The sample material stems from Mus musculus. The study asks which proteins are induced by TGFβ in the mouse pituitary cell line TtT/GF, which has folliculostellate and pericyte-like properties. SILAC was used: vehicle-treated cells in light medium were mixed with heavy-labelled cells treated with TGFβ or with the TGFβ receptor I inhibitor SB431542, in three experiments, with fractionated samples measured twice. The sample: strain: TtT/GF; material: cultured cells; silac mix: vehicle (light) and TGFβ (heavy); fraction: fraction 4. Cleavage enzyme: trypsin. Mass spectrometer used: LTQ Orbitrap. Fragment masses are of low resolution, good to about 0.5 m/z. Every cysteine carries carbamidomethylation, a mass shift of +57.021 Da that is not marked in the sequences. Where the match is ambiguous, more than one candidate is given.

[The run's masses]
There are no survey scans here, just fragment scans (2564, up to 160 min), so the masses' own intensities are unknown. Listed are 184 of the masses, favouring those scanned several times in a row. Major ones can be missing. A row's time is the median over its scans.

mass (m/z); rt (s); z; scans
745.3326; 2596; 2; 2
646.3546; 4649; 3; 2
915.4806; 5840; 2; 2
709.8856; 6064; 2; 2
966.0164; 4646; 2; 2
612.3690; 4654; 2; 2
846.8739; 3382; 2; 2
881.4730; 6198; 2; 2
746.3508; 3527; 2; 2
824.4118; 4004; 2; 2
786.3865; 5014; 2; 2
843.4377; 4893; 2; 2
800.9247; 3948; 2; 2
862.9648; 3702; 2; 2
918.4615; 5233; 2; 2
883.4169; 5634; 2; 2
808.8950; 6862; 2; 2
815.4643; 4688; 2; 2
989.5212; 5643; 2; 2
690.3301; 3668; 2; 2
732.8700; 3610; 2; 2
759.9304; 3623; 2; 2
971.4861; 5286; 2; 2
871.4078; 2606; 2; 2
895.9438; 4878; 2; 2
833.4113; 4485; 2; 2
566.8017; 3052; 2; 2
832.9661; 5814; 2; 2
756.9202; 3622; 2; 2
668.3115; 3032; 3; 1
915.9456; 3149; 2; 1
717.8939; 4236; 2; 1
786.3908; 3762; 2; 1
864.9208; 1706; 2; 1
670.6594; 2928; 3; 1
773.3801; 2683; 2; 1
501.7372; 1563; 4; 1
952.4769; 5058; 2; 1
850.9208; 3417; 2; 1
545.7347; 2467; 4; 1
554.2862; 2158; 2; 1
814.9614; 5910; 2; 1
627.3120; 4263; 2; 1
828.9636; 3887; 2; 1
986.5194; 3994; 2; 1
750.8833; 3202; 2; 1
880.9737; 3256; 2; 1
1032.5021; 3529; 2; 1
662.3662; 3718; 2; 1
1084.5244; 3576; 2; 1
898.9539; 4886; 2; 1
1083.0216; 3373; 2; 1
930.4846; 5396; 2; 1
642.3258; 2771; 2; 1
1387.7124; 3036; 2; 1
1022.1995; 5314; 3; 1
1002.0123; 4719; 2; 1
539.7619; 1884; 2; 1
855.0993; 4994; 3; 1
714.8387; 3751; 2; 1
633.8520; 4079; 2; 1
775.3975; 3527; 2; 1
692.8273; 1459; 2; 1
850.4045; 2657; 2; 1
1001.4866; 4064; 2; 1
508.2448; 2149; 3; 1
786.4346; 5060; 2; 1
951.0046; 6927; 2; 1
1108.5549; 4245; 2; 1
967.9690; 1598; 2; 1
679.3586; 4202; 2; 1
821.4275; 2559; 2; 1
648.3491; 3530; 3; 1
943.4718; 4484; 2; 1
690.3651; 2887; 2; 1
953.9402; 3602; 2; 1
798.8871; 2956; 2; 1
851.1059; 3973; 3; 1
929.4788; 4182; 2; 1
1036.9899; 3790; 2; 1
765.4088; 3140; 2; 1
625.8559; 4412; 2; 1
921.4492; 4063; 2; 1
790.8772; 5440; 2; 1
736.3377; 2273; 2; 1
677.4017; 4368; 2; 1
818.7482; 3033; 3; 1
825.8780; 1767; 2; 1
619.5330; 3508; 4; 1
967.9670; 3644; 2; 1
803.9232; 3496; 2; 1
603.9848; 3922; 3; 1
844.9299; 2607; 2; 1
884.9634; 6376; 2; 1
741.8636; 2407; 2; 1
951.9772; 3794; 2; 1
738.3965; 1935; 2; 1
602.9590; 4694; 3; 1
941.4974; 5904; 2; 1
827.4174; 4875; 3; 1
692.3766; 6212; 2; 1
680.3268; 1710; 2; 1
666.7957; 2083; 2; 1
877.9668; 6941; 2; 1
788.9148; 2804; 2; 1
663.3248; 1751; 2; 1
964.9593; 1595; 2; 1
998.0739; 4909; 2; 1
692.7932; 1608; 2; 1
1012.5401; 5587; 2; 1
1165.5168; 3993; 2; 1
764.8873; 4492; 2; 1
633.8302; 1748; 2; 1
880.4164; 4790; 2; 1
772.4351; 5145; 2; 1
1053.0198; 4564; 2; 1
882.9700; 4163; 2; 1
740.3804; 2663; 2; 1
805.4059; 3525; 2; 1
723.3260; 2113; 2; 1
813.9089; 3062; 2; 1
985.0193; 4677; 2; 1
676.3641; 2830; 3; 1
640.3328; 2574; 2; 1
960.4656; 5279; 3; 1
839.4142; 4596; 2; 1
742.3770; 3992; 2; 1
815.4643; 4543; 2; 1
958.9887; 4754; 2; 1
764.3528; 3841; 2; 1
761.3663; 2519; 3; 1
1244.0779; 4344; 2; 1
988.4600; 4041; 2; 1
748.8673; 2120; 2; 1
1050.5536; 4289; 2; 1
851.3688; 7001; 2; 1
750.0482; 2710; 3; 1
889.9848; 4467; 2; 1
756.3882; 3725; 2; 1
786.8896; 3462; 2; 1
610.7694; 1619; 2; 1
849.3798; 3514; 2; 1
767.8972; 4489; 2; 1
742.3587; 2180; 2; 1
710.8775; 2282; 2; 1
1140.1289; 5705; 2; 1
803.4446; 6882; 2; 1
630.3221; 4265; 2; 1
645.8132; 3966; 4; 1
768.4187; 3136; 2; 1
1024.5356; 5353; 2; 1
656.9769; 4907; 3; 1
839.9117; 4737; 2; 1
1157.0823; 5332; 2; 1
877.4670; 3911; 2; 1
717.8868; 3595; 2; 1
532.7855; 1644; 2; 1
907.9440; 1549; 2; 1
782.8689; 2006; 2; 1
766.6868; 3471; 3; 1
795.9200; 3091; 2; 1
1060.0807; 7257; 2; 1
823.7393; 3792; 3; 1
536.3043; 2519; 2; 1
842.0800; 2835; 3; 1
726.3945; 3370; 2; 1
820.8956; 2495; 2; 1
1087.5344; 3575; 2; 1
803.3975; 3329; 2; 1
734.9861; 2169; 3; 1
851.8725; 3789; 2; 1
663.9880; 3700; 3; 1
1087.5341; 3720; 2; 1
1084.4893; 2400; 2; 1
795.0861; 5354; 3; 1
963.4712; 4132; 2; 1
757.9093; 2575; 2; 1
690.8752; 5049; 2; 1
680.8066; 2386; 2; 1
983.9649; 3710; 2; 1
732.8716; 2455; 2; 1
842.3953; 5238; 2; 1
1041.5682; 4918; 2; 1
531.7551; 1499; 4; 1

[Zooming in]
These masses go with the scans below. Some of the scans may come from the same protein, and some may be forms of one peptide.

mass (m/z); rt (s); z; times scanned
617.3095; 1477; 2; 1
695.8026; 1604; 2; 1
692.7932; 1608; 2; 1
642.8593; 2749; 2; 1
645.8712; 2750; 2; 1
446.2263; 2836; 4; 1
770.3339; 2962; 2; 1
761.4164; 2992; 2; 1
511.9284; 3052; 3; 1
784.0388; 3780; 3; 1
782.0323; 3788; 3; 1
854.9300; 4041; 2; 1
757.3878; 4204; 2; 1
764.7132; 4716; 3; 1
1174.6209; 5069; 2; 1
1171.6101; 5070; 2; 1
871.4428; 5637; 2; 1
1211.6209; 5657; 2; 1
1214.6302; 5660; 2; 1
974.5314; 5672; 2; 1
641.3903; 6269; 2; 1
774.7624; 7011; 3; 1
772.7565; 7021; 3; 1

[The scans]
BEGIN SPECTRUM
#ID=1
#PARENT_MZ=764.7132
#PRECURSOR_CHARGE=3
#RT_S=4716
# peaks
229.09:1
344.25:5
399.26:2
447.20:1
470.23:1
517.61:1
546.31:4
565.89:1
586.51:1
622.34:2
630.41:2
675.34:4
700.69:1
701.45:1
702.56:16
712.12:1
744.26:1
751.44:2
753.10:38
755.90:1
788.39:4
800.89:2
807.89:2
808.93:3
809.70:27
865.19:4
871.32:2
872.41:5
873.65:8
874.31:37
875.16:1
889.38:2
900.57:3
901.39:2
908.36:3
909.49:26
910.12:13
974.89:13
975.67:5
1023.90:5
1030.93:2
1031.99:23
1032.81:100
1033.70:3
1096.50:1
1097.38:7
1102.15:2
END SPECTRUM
Labelled peaks:
ion	m/z
y12^2	702.56
y13^2 +T	753.10
y14^2 +L	809.70
y15^2 +E	874.31
y16^2 +A	909.49
y17^2 +M	974.89
y18^2 +D	1032.81
y19^2 +E	1097.38
b3 +VED	344.25
b5 +MA	546.31
b6 +E	675.34
b7 +L	788.39
y15-H2O^2	865.19
y16-H2O^2	900.57
Rank 1: VEDMAELTCLNEASVLHNLK(+6) [confident]

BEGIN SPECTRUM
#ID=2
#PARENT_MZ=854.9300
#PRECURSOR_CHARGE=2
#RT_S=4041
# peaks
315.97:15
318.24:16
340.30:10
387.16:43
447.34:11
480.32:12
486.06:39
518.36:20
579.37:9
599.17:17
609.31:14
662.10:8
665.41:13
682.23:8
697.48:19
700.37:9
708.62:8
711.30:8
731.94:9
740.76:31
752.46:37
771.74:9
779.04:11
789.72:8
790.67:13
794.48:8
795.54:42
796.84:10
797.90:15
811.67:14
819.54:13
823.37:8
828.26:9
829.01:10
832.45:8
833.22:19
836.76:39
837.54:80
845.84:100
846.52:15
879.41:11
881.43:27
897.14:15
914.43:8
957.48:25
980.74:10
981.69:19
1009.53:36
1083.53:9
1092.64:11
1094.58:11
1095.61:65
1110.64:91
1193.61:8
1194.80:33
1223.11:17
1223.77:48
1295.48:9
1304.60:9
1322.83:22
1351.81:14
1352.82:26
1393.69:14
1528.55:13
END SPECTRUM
Labelled peaks:
ion	m/z
y4	480.32
y5 +E	609.31
y6 +V	708.62
y7 +S	795.54
y8 +W	981.69
y9 +N	1095.61
y10 +V	1194.80
y12 +GT	1352.82
y13^2 +Q	740.76
y14^2 +N	797.90
b8	914.43
b3-NH3	340.30
b7-NH3	711.30
b10-NH3	1083.53
parent-H2O^2	845.84
Rank 1: NNQGTVNWSVEDIVK(+6) [confident]

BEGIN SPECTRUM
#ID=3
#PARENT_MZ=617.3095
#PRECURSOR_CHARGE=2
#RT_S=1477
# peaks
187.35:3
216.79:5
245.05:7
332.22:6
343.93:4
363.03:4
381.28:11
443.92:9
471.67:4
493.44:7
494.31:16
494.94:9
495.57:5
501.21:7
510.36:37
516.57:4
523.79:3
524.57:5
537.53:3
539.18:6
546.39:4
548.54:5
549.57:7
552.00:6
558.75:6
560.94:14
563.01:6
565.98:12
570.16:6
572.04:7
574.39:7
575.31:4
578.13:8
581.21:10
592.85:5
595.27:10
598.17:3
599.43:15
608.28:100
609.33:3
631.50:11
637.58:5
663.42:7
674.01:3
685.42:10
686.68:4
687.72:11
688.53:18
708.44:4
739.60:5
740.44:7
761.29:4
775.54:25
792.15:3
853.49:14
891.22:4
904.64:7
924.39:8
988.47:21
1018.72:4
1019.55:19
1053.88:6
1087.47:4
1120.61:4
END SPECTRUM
Labelled peaks:
ion	m/z
y3 +AER(+6)	381.28
y4 +L	494.31
y5 +H	631.50
y6 +G	688.53
y7 +S	775.54
y8 +E	904.64
y9 +D	1019.55
y9^2	510.36
y10 +T	1120.61
y10^2	560.94
b5	546.39
b7 +GH	740.44
b8 +L	853.49
b9 +A	924.39
y8-H2O^2	443.92
a2	187.35
parent-H2O^2	608.28
Rank 1: ITDESGHLAER(+6) [confident]

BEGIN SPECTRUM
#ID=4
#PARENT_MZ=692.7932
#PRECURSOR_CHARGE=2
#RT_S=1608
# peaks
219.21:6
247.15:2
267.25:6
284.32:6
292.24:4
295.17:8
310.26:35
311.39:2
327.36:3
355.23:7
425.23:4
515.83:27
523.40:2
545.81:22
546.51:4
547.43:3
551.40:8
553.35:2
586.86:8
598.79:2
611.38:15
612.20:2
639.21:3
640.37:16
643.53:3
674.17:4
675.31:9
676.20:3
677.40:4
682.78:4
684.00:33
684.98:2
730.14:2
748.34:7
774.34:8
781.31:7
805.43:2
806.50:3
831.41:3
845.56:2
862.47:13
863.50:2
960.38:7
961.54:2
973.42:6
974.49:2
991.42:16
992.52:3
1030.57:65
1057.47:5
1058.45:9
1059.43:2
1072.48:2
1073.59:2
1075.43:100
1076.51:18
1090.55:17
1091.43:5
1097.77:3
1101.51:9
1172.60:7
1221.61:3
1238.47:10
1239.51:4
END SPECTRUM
Labelled peaks:
ion	m/z
y2 +YK	310.26
y3 +D	425.23
y6 +HGE	748.34
y7 +N	862.47
y8 +E	991.42
y9 +V	1090.55
y9^2	545.81
b2 +YM	295.17
b6	774.34
b7 +G	831.41
b8 +E	960.38
b9 +D	1075.43
b10 +Y	1238.47
y2-H2O	292.24
y8-H2O	973.42
y9-H2O	1072.48
b9-H2O	1057.47
b9-NH3	1058.45
a2	267.25
y5 or y10^2	611.38
parent-H2O^2	684.00
y7+i	863.50
b8+i	961.54
y8+i	992.52
b9-NH3+i	1059.43
b9+i	1076.51
y9+i	1091.43
b10+i	1239.51
Rank 1: YMVENHGEDYK [confident]

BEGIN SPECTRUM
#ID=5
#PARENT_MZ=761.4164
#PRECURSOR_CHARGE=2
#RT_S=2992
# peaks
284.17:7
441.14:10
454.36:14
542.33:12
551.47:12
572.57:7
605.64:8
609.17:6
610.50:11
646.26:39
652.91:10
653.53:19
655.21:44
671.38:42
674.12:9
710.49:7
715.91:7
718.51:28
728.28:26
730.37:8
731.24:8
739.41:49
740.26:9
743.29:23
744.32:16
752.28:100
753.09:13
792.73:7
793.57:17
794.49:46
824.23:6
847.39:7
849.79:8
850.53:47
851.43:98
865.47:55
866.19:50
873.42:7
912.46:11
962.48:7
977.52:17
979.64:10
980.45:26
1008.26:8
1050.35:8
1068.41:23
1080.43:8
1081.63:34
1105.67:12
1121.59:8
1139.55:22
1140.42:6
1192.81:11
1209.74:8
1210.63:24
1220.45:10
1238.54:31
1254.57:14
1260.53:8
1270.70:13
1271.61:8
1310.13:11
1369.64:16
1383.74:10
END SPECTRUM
Labelled peaks:
ion	m/z
y4	454.36
y6 +GV	610.50
y8 +P(ox)A	794.49
y9 +G	851.43
y10 +E	980.45
y11 +T	1081.63
y12 +E	1210.63
y12^2	605.64
y13^2 +V	655.21
b4	441.14
b5 +T	542.33
b6 +E	671.38
b7 +G	728.28
b9 +P(ox)A	912.46
b11 +GV	1068.41
b12 +A	1139.55
b13 +V	1238.54
b14 +M	1369.64
y10-H2O	962.48
b7-H2O	710.49
b12-H2O	1121.59
parent-H2O^2	752.28
b12+i	1140.42
Rank 1: VLVETEGP(ox)AGVAVMK(+6) [confident]

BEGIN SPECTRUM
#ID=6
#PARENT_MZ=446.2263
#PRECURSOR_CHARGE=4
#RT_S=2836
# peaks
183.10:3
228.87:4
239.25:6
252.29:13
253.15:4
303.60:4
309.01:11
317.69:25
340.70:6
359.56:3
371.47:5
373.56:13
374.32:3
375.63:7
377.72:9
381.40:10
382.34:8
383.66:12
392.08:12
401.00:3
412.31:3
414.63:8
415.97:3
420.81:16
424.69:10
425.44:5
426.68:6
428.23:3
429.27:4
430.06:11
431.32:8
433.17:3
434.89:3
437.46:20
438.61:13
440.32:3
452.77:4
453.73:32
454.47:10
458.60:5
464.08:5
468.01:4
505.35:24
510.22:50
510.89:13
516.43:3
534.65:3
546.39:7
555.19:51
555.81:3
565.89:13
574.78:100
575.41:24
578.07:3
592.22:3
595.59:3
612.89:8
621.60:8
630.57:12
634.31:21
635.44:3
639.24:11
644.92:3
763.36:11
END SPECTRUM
Labelled peaks:
ion	m/z
y2 +AR(+6)	252.29
y3 +E	381.40
y7^2	453.73
y8^2 +I	510.22
y9^2 +E	574.78
y9^3	383.66
y10^2 +E	639.24
b4	505.35
b5 +E	634.31
b5^2	317.69
b6 +E	763.36
b10^2	644.92
y9-H2O^2	565.89
b3 or b9^3	392.08
b5+i	635.44
Rank 1: K(+6)QELEEICHDLEAR(+6) [confident]

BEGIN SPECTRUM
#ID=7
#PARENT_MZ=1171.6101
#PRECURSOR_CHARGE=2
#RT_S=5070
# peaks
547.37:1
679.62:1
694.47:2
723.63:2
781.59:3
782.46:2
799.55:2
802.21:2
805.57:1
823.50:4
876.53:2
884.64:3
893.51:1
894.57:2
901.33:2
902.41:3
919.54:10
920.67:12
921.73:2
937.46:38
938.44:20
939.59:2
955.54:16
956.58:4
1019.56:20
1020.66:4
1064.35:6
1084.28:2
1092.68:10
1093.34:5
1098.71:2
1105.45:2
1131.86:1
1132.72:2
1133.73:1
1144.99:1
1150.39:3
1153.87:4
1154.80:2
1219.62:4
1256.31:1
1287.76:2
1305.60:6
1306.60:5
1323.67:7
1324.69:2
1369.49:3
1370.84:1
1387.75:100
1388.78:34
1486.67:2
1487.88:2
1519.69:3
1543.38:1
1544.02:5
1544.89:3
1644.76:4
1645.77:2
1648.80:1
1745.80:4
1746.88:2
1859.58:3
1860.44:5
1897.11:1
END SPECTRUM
Labelled peaks:
ion	m/z
y5	547.37
y7 +EF	823.50
y9 +PV	1019.56
y10 +L	1132.72
y11 +S	1219.62
y13 +PA	1387.75
y15 +GV	1544.02
y16 +T	1644.76
y17 +T	1745.80
y21^2	1064.35
y22^2 +G	1092.68
b9	799.55
b11 +GV	955.54
b15	1323.67
b17 +PV	1519.69
b9-H2O	781.59
b11-H2O	937.46
b13-H2O	1105.45
b15-H2O	1305.60
b11+i	956.58
y9+i	1020.66
y10+i	1133.73
b15+i	1324.69
y13+i	1388.78
y15+i	1544.89
y16+i	1645.77
y17+i	1746.88
Rank 1: ASGPGLNTTGVPASLPVEFTIDAK [confident]

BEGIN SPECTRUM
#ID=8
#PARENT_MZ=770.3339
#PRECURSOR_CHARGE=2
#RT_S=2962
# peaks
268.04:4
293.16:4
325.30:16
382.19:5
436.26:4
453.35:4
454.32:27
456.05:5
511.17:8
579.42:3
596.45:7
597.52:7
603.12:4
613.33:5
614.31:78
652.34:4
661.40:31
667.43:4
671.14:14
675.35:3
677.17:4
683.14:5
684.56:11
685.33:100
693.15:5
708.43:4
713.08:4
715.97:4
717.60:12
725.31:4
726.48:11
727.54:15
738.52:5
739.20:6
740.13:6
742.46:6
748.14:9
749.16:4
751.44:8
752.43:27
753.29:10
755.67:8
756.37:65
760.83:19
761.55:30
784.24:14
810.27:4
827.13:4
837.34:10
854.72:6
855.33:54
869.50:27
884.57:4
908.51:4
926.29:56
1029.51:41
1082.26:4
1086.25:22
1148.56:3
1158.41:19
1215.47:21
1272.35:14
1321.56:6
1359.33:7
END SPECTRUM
Labelled peaks:
ion	m/z
y2 +SR(+6)	268.04
y3 +G	325.30
y4 +E	454.32
y5 +C	614.31
y6 +A	685.33
y7 +A	756.37
y8 +L	869.50
y9 +C	1029.51
y10 +E	1158.41
y11 +Y	1321.56
y11^2	661.40
b3 +AFY	382.19
b4 +E	511.17
b5 +C	671.14
b6 +L	784.24
b7 +A	855.33
b8 +A	926.29
b9 +C	1086.25
b10 +E	1215.47
b11 +G	1272.35
b12 +S	1359.33
y4-H2O	436.26
b7-H2O	837.34
b8-H2O	908.51
parent-H2O^2	761.55
Rank 1: AFYECLAACEGSR(+6) [confident]

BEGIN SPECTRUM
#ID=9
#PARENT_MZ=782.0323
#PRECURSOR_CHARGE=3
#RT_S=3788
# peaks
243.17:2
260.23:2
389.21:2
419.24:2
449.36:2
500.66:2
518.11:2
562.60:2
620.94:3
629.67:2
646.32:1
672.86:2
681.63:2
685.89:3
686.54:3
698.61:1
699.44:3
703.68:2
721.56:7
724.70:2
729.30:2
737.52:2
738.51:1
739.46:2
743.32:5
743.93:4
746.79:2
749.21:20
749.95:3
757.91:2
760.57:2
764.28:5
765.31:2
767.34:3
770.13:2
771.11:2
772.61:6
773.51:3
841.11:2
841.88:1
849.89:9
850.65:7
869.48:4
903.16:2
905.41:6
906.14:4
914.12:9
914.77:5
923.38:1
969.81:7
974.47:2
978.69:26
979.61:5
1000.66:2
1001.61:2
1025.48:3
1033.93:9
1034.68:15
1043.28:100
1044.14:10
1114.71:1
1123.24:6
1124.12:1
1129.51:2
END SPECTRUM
Labelled peaks:
ion	m/z
y4	449.36
y6 +HL	699.44
y8 +GL	869.48
y9 +M	1000.66
y12^2 +LQE	685.89
y13^2 +A	721.56
y15^2 +EQ	849.89
y16^2 +Q	914.12
y17^2 +E	978.69
y18^2 +E	1043.28
y19^2 +C	1123.24
y19^3	749.21
b2 +VC	260.23
y18-H2O^2	1033.93
Rank 1: VCEEQEQALQEMGLHLSQSK [confident]

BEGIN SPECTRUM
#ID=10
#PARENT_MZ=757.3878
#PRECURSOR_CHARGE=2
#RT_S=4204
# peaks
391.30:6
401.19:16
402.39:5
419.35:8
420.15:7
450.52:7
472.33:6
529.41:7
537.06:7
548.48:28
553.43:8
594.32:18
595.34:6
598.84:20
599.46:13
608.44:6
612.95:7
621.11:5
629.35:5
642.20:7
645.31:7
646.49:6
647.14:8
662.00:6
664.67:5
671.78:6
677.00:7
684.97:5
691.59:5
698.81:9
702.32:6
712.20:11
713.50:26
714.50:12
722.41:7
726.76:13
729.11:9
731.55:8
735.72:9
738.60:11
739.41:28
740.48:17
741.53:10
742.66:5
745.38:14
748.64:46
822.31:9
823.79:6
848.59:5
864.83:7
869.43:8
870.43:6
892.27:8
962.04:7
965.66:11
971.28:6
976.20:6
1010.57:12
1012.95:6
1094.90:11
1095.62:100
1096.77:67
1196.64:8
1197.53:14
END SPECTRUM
Labelled peaks:
ion	m/z
y5	594.32
y7 +QF	869.43
y9 +PE	1095.62
y9^2	548.48
y10 +T	1196.64
y10^2	598.84
b4	419.35
b6 +PE	645.31
b4-H2O	401.19
parent-H2O^2	748.64
y5+i	595.34
y9+i	1096.77
Rank 1: FGLTPEQFGENLR(+6) [confident]

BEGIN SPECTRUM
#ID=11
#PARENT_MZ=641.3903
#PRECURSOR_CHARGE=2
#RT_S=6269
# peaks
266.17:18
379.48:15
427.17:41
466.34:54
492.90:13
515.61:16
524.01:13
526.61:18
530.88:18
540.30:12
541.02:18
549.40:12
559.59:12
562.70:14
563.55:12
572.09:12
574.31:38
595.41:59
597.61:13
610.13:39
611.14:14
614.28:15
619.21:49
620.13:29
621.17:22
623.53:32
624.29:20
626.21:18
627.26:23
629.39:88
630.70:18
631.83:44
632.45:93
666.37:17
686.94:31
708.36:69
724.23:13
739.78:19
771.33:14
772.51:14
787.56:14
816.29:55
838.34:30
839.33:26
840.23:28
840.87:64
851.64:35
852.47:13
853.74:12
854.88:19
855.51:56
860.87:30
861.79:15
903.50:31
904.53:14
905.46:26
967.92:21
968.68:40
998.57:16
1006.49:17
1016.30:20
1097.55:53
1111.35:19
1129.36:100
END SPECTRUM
Labelled peaks:
ion	m/z
y2 +LK(+6)	266.17
y3 +L	379.48
y4 +S	466.34
y5 +E	595.41
y6 +L	708.36
y7 +F	855.51
y8 +L	968.68
y9 +E	1097.55
y9^2	549.40
b4	427.17
b5 +F	574.31
b7 +LE	816.29
b8 +S	903.50
b9-H2O	998.57
parent-H2O^2	632.45
b8+i	904.53
Rank 1: ALELFLESLLK(+6) [confident]

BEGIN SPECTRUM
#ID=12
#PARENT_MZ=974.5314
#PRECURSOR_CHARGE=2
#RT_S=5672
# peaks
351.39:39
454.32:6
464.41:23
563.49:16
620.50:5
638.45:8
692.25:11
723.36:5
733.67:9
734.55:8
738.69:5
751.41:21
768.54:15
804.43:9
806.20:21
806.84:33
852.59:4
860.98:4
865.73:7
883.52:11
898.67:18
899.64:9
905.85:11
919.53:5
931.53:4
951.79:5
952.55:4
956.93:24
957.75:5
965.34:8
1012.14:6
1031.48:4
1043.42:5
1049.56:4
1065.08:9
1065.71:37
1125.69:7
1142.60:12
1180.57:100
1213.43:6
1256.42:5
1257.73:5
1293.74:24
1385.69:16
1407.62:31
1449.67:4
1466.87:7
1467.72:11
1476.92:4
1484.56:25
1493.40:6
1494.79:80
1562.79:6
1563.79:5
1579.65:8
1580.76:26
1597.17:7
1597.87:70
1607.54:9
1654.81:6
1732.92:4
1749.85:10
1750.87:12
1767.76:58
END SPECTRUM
Labelled peaks:
ion	m/z
y3 +GIR(+6)	351.39
y4 +I	464.41
y5 +V	563.49
y6 +E	692.25
y7 +N	806.84
y8 +V	905.85
y9 +C	1065.71
y10 +D	1180.57
y11 +L	1293.74
y12 +N	1407.62
y13 +S	1494.79
y14^2 +I	804.43
y15^2 +I	860.98
b4	454.32
b7 +SNL	768.54
b8 +D	883.52
b9 +C	1043.42
b10 +V	1142.60
b12 +NE	1385.69
b13 +V	1484.56
b14 +I	1597.87
b15 +G	1654.81
b16 +I	1767.76
y13-H2O	1476.92
b6-NH3	638.45
b7-NH3	751.41
b10-NH3	1125.69
b13-H2O	1466.87
b13-NH3	1467.72
b14-H2O	1579.65
b14-NH3	1580.76
b16-H2O	1749.85
b16-NH3	1750.87
Rank 1: LNIISNLDCVNEVIGIR(+6) [confident]

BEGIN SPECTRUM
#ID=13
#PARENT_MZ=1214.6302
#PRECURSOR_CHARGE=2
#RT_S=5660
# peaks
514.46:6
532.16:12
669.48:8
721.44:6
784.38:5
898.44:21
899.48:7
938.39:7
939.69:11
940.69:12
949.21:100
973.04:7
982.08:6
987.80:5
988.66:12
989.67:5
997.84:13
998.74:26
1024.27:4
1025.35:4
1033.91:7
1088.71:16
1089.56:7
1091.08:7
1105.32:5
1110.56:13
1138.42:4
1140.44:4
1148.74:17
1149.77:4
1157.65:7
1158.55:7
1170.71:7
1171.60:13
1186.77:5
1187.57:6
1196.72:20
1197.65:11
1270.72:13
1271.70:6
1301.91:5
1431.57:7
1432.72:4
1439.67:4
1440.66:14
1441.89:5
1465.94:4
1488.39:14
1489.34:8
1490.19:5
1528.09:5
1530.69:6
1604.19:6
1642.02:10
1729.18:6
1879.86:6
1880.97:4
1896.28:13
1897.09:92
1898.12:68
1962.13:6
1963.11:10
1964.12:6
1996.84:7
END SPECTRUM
Labelled peaks:
ion	m/z
y5	669.48
y6 +D	784.38
y7 +N	898.44
y8 +V	997.84
y9 +I	1110.56
y10 +C	1270.72
y12 +GL	1440.66
y14 +NS	1642.02
y17 +PAS	1897.09
y17^2	949.21
y18^2 +V	998.74
b5	532.16
b10	988.66
b15	1530.69
y17-NH3	1879.86
b5-H2O	514.46
y7+i	899.48
b10+i	989.67
y10+i	1271.70
y17-NH3+i	1880.97
y17+i	1898.12
Rank 1: TFIAVPASNSGLCIVNDELFVR(+6) [confident]

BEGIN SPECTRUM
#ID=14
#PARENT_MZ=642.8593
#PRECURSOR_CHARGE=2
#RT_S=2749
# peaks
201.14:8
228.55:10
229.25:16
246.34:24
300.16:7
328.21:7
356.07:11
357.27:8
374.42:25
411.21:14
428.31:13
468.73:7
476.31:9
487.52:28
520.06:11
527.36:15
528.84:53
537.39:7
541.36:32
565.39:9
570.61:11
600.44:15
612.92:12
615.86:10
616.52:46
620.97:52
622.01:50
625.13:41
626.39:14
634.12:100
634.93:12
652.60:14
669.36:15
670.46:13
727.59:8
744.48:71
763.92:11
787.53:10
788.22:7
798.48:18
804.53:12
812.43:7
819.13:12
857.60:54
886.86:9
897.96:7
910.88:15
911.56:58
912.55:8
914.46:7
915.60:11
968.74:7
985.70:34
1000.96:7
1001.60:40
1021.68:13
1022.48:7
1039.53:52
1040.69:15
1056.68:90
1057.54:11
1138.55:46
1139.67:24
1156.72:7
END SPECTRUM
Labelled peaks:
ion	m/z
y2 +VK	246.34
y3 +Q	374.42
y4 +L	487.52
y5 +E	616.52
y6 +Q	744.48
y7 +L	857.60
y8 +Q	985.70
y9 +A	1056.68
y9^2	528.84
b2 +VE	229.25
b3 +A	300.16
b4 +Q	428.31
b5 +L	541.36
b6 +Q	669.36
b7 +E	798.48
b8 +L	911.56
b9 +Q	1039.53
b10 +V	1138.55
y8-NH3	968.74
b4-NH3	411.21
b9-H2O	1021.68
a2	201.14
parent-H2O^2	634.12
b8+i	912.55
b9+i	1040.69
y9+i	1057.54
b10+i	1139.67
Rank 1: VEAQLQELQVK [confident]

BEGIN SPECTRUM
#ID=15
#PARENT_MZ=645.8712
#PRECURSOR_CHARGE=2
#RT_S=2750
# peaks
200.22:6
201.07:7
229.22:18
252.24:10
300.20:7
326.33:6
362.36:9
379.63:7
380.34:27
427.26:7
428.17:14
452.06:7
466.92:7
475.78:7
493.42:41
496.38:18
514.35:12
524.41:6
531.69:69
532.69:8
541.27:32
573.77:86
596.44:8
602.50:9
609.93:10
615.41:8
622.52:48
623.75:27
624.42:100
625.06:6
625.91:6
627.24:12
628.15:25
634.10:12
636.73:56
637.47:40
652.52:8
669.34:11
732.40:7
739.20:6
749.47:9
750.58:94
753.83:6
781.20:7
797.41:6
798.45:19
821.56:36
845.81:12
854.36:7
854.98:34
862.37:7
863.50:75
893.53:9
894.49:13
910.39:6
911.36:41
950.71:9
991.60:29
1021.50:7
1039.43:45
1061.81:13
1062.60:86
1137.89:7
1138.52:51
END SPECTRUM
Relative to scan 14, this peptide measures about 6.02 Da heavier. The peaks in common include scan 14's b3, b4, b5, b6, b7, b8, b9 and b10. Moved by the same mass: that scan's y2 to 252.24, y3 to 380.34, y4 to 493.42, y5 to 622.52, y6 to 750.58.
Labelled peaks:
ion	m/z
y2 +VK(+6)	252.24
y3 +Q	380.34
y4 +L	493.42
y5 +E	622.52
y6 +Q	750.58
y7 +L	863.50
y8 +Q	991.60
y8^2	496.38
y9 +A	1062.60
y9^2	531.69
y10^2 +E	596.44
b2 +VE	229.22
b3 +A	300.20
b4 +Q	428.17
b5 +L	541.27
b6 +Q	669.34
b7 +E	798.45
b8 +L	911.36
b9 +Q	1039.43
b10 +V	1138.52
y3-H2O	362.36
y6-H2O	732.40
b5-NH3	524.41
b8-H2O	893.53
b8-NH3	894.49
b9-H2O	1021.50
a2	201.07
parent-H2O^2	636.73
Rank 1: VEAQLQELQVK(+6) [confident]

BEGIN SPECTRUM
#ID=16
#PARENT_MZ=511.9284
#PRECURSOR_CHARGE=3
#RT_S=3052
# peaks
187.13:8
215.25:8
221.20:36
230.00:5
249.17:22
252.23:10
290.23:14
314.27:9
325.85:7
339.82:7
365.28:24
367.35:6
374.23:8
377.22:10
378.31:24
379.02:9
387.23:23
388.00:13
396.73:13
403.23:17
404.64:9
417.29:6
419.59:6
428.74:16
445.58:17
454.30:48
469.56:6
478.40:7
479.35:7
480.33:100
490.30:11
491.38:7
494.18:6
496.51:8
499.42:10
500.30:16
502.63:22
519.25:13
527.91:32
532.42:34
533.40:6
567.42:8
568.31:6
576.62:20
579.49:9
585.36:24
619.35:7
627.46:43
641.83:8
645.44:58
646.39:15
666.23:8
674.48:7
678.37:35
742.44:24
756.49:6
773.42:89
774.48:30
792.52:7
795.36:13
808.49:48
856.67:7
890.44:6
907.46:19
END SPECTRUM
Labelled peaks:
ion	m/z
y2 +AR(+6)	252.23
y3 +L	365.28
y4 +D	480.33
y5 +F	627.46
y5^2	314.27
y6 +D	742.44
y7^2 +N	428.74
y8^2 +V	478.40
y12^2	674.48
b2 +GE	187.13
b6^2	290.23
b7 +V	678.37
b7^2	339.82
b8 +N	792.52
b8^2	396.73
b9 +D	907.46
b9^2	454.30
b10^2 +F	527.91
b11^2 +D	585.36
b12^2 +L	641.83
b4-H2O	377.22
b5-H2O	490.30
b9-NH3	890.44
Rank 1: GEAHLAVNDFDLAR(+6) [confident]

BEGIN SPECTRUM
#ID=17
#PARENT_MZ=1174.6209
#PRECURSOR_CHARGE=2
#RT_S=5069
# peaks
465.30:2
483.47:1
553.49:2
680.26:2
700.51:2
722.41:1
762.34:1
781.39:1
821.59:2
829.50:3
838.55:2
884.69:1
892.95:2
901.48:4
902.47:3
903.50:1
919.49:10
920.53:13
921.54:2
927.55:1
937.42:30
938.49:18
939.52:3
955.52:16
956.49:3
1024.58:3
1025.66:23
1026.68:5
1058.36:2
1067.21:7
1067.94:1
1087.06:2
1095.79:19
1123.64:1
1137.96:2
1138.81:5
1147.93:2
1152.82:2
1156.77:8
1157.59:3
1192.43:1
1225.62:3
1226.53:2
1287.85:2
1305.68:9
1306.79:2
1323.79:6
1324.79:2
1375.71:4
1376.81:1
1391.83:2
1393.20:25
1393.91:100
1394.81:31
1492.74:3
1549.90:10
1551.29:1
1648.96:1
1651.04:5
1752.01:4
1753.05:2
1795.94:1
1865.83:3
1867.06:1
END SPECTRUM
Compared with scan 7, this peptide measures about 6.02 Da heavier. Shared peaks include that scan's b11 and b15. Shifted by that mass: that scan's y7 to 829.50, y9 to 1025.66, y10 to 1138.81, y11 to 1225.62, y13 to 1393.91.
Labelled peaks:
ion	m/z
y6	700.51
y7 +E	829.50
y9 +PV	1025.66
y10 +L	1138.81
y11 +S	1225.62
y13 +PA	1393.91
y15 +GV	1549.90
y16 +T	1651.04
y17 +T	1752.01
y21^2	1067.21
y22^2 +G	1095.79
b11	955.52
b13 +PA	1123.64
b15 +SL	1323.79
b18 +PVE	1648.96
b19 +F	1795.94
y13-H2O	1375.71
b6-H2O	465.30
b11-H2O	937.42
b15-H2O	1305.68
a12	1024.58
b11+i	956.49
y9+i	1026.68
y11+i	1226.53
b15+i	1324.79
y13+i	1394.81
y17+i	1753.05
Rank 1: ASGPGLNTTGVPASLPVEFTIDAK(+6) [confident]

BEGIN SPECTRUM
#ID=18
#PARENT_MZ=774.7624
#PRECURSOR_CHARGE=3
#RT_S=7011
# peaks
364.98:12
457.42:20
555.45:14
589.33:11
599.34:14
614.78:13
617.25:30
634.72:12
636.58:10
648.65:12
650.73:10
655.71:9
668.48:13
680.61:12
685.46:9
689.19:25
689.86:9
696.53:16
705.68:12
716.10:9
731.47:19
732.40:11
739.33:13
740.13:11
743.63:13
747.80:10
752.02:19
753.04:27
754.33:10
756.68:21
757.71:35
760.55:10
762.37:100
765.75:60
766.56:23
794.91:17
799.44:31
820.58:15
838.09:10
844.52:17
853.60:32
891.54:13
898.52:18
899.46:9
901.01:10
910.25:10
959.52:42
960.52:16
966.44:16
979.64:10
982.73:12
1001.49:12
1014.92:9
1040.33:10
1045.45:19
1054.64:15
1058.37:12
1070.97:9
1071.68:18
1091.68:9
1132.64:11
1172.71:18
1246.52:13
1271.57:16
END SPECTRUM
Labelled peaks:
ion	m/z
y8	820.58
y9 +A	891.54
y10 +Y	1054.64
y16^2	853.60
y17^2 +L	910.25
y18^2 +L	966.44
y19^2 +F	1040.33
b6	617.25
b14^2	752.02
b16^2 +DG	838.09
b19^2 +PGE	979.64
b21^2 +AL	1071.68
b6-H2O	599.34
a8	799.44
y12^2 or y6	648.65
Rank 1: TAAFLLPILSQIYADGPGEALR(+6) [probable]

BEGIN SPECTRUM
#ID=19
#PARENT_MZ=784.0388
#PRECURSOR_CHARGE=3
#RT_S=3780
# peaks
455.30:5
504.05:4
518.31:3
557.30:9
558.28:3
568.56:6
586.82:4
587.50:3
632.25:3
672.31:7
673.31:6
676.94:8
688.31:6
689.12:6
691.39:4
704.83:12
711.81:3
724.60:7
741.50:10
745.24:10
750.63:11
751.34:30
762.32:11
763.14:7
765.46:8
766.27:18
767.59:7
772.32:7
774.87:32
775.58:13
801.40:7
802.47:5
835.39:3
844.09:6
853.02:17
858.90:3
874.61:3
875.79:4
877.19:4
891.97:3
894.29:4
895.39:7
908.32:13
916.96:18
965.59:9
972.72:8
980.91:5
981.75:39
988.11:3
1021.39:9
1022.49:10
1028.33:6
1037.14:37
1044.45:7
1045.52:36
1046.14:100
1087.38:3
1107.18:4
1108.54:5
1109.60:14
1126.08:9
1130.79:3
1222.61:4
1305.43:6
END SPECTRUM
Against scan 9, the neutral mass is about 6.02 Da heavier. Shifted by that mass, divided by the ion's charge: scan 9's y4 to 455.30, y13^2 to 724.60, y15^2 to 853.02, y16^2 to 916.96, y17^2 to 981.75.
Labelled peaks:
ion	m/z
y4	455.30
y11^2	632.25
y13^2 +AL	724.60
y15^2 +EQ	853.02
y16^2 +Q	916.96
y17^2 +E	981.75
y18^2 +E	1046.14
y19^2 +C	1126.08
y19^3	751.34
b4	518.31
b9	1087.38
b15^2	891.97
y17-H2O^2	972.72
y18-H2O^2	1037.14
Rank 1: VCEEQEQALQEMGLHLSQSK(+6) [confident]

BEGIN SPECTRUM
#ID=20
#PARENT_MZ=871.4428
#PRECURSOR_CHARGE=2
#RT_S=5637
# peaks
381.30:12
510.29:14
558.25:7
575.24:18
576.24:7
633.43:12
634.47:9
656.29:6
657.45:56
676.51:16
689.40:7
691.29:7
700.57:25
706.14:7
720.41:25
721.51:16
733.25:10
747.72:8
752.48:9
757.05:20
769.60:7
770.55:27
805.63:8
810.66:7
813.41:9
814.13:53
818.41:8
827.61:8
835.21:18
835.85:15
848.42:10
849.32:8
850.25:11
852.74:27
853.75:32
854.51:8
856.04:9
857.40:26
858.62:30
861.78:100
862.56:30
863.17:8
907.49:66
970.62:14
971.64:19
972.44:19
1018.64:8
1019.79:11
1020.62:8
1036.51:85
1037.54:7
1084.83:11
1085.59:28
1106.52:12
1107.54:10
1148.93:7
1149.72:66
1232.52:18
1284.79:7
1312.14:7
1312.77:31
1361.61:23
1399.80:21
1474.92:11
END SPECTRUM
Labelled peaks:
ion	m/z
y3 +ISR(+6)	381.30
y4 +E	510.29
y5 +F	657.45
y6 +I	770.55
y7 +H	907.49
y8 +E	1036.51
y9 +I	1149.72
y10 +Y	1312.77
y11 +S	1399.80
y11^2	700.57
y12^2 +L	757.05
y13^2 +N	814.13
b6	706.14
b8 +EH	972.44
b9 +I	1085.59
b10 +F	1232.52
b11 +E	1361.61
b12 +I	1474.92
y6-H2O	752.48
y8-H2O	1018.64
y11-H2O^2	691.29
b5-H2O	575.24
b6-NH3	689.40
b7-NH3	818.41
y8+i	1037.54
Rank 1: DNLSYIEHIFEISR(+6) [confident]

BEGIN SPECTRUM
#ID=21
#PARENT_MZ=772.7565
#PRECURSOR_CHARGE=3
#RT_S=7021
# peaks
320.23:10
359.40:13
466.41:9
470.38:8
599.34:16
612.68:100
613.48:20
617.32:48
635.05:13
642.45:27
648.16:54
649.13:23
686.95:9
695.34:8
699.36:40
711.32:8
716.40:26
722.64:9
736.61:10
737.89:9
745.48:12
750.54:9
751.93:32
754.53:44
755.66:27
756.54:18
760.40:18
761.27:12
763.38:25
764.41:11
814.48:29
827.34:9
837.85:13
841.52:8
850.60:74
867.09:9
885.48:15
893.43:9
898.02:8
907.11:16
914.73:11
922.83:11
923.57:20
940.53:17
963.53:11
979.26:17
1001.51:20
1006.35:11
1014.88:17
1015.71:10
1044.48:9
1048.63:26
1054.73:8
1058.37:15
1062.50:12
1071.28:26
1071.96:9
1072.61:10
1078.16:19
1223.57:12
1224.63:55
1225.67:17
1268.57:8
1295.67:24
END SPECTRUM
Against scan 18, the neutral mass is about 6.02 Da lighter. Shared peaks include that scan's b6 and b14^2. Moved by the same mass, divided by the ion's charge: that scan's y8 to 814.48, y9 to 885.48, y10 to 1048.63, y16^2 to 850.60, y17^2 to 907.11.
Labelled peaks:
ion	m/z
y3 +ALR	359.40
y6 +PGE	642.45
y7 +G	699.36
y8 +D	814.48
y9 +A	885.48
y10 +Y	1048.63
y14^2	745.48
y16^2 +PI	850.60
y17^2 +L	907.11
y18^2 +L	963.53
y20^2 +AF	1072.61
b6	617.32
b8 +PI	827.34
b9 +L	940.53
b12^2 +SQI	635.05
b13^2 +Y	716.40
b14^2 +A	751.93
y4-H2O	470.38
y17-H2O^2	898.02
b6-H2O	599.34
Rank 1: TAAFLLPILSQIYADGPGEALR [confident]

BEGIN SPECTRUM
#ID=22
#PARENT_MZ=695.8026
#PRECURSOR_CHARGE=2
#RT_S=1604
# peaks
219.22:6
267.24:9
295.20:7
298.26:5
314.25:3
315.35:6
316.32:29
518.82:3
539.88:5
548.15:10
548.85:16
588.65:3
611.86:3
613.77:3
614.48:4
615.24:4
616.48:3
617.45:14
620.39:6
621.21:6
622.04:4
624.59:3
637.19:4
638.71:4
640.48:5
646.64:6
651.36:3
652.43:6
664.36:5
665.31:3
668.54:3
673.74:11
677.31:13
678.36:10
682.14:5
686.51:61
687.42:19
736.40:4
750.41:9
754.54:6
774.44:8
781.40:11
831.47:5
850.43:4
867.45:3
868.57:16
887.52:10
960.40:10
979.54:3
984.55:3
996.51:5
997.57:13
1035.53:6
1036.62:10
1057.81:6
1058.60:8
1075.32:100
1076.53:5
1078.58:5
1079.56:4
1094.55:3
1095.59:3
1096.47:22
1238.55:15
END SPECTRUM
Against scan 4, this peptide measures about 6.02 Da heavier. The peaks in common include that scan's b2, b6, b7, b8, b9 and b10. Shifted by that mass: that scan's y2 to 316.32, y6 to 754.54, y7 to 868.57, y8 to 997.57, y9 to 1096.47.
Labelled peaks:
ion	m/z
y2 +YK(+6)	316.32
y5 +GED	617.45
y6 +H	754.54
y7 +N	868.57
y8 +E	997.57
y9 +V	1096.47
y9^2	548.85
y10^2 +M	614.48
b2 +YM	295.20
b5 +VEN	637.19
b6 +H	774.44
b7 +G	831.47
b8 +E	960.40
b9 +D	1075.32
b10 +Y	1238.55
y2-H2O	298.26
y6-H2O	736.40
y7-H2O	850.43
y8-H2O	979.54
y9-H2O	1078.58
b5-NH3	620.39
b9-NH3	1058.60
a2	267.24
parent-H2O^2	686.51
Rank 1: YMVENHGEDYK(+6) [confident]

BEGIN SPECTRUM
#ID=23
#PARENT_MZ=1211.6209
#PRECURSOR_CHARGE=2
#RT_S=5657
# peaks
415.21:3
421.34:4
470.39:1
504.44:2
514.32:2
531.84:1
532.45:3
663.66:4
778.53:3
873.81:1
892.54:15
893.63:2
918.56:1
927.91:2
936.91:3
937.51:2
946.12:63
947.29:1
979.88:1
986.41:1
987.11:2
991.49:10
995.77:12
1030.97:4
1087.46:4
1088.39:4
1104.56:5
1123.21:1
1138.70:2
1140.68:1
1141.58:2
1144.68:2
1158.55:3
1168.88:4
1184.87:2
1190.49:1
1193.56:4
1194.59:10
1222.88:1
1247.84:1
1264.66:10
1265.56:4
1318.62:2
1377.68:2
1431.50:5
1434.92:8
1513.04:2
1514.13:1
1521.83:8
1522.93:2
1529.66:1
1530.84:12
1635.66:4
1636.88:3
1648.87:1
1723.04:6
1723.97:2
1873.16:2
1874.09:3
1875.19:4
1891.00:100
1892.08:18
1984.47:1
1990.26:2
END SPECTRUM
Relative to scan 13, this peptide measures about 6.02 Da lighter. Shared peaks include that scan's b5 and b15. Moved by the same mass: scan 13's y5 to 663.66, y6 to 778.53, y7 to 892.54, y8 to 991.49, y9 to 1104.56.
Labelled peaks:
ion	m/z
y3 +FVR	421.34
y5 +EL	663.66
y6 +D	778.53
y7 +N	892.54
y8 +V	991.49
y9 +I	1104.56
y10 +C	1264.66
y11 +L	1377.68
y12 +G	1434.92
y13 +S	1521.83
y15 +SN	1723.04
y17 +PA	1891.00
y17^2	946.12
y18 +V	1990.26
y18^2	995.77
y19^2 +A	1030.97
b5	532.45
b12	1158.55
b15 +CIV	1530.84
y17-NH3	1874.09
b4-H2O	415.21
y7+i	893.63
y10+i	1265.56
y13+i	1522.93
y15+i	1723.97
y17-NH3+i	1875.19
y17+i	1892.08
Rank 1: TFIAVPASNSGLCIVNDELFVR [confident]

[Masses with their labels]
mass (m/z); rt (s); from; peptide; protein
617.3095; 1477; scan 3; ITDESGHLAER(+6); Ylpm1
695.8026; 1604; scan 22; YMVENHGEDYK(+6); Nop16
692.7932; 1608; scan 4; YMVENHGEDYK; Nop16
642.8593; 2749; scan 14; VEAQLQELQVK; Myh9
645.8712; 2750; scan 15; VEAQLQELQVK(+6); Myh9
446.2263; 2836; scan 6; K(+6)QELEEICHDLEAR(+6); Myh9
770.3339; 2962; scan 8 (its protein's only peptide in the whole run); AFYECLAACEGSR(+6); Crtap (rests on one peptide)
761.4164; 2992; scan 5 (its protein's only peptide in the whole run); VLVETEGP(ox)AGVAVMK(+6); Eci1 (rests on one peptide)
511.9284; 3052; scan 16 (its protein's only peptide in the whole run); GEAHLAVNDFDLAR(+6); Fkbp4 (rests on one peptide)
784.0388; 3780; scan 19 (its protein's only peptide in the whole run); VCEEQEQALQEMGLHLSQSK(+6); Rufy1 (rests on one peptide)
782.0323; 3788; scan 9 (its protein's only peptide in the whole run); VCEEQEQALQEMGLHLSQSK; Rufy1 (rests on one peptide)
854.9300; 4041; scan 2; NNQGTVNWSVEDIVK(+6); Kpna2
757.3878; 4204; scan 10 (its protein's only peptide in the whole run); FGLTPEQFGENLR(+6); Supt6h (rests on one peptide)
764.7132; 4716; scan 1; VEDMAELTCLNEASVLHNLK(+6); Myh9 (or a close relative)
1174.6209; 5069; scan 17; ASGPGLNTTGVPASLPVEFTIDAK(+6); Flna
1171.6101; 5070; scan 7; ASGPGLNTTGVPASLPVEFTIDAK; Flna
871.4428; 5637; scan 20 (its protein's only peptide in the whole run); DNLSYIEHIFEISR(+6); Pea15 (rests on one peptide)
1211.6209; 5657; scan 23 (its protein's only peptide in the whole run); TFIAVPASNSGLCIVNDELFVR; Nxf1 (rests on one peptide)
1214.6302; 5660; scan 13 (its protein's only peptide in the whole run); TFIAVPASNSGLCIVNDELFVR(+6); Nxf1 (rests on one peptide)
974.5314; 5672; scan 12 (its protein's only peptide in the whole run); LNIISNLDCVNEVIGIR(+6); Ppp2r1a (or a close relative) (rests on one peptide)
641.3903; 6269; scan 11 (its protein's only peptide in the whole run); ALELFLESLLK(+6); Drap1 (rests on one peptide)
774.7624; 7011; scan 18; TAAFLLPILSQIYADGPGEALR(+6); Ddx3x
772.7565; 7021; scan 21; TAAFLLPILSQIYADGPGEALR; Ddx3x

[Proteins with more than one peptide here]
- Scans 1, 6, 14 and 15: 3 peptides of Myosin-9 (Myh9, Q8VDD5). These scans cover residues 83-102, 910-923 and 1250-1260 of its 1960 residues. 1 of the peptides could also come from a close relative.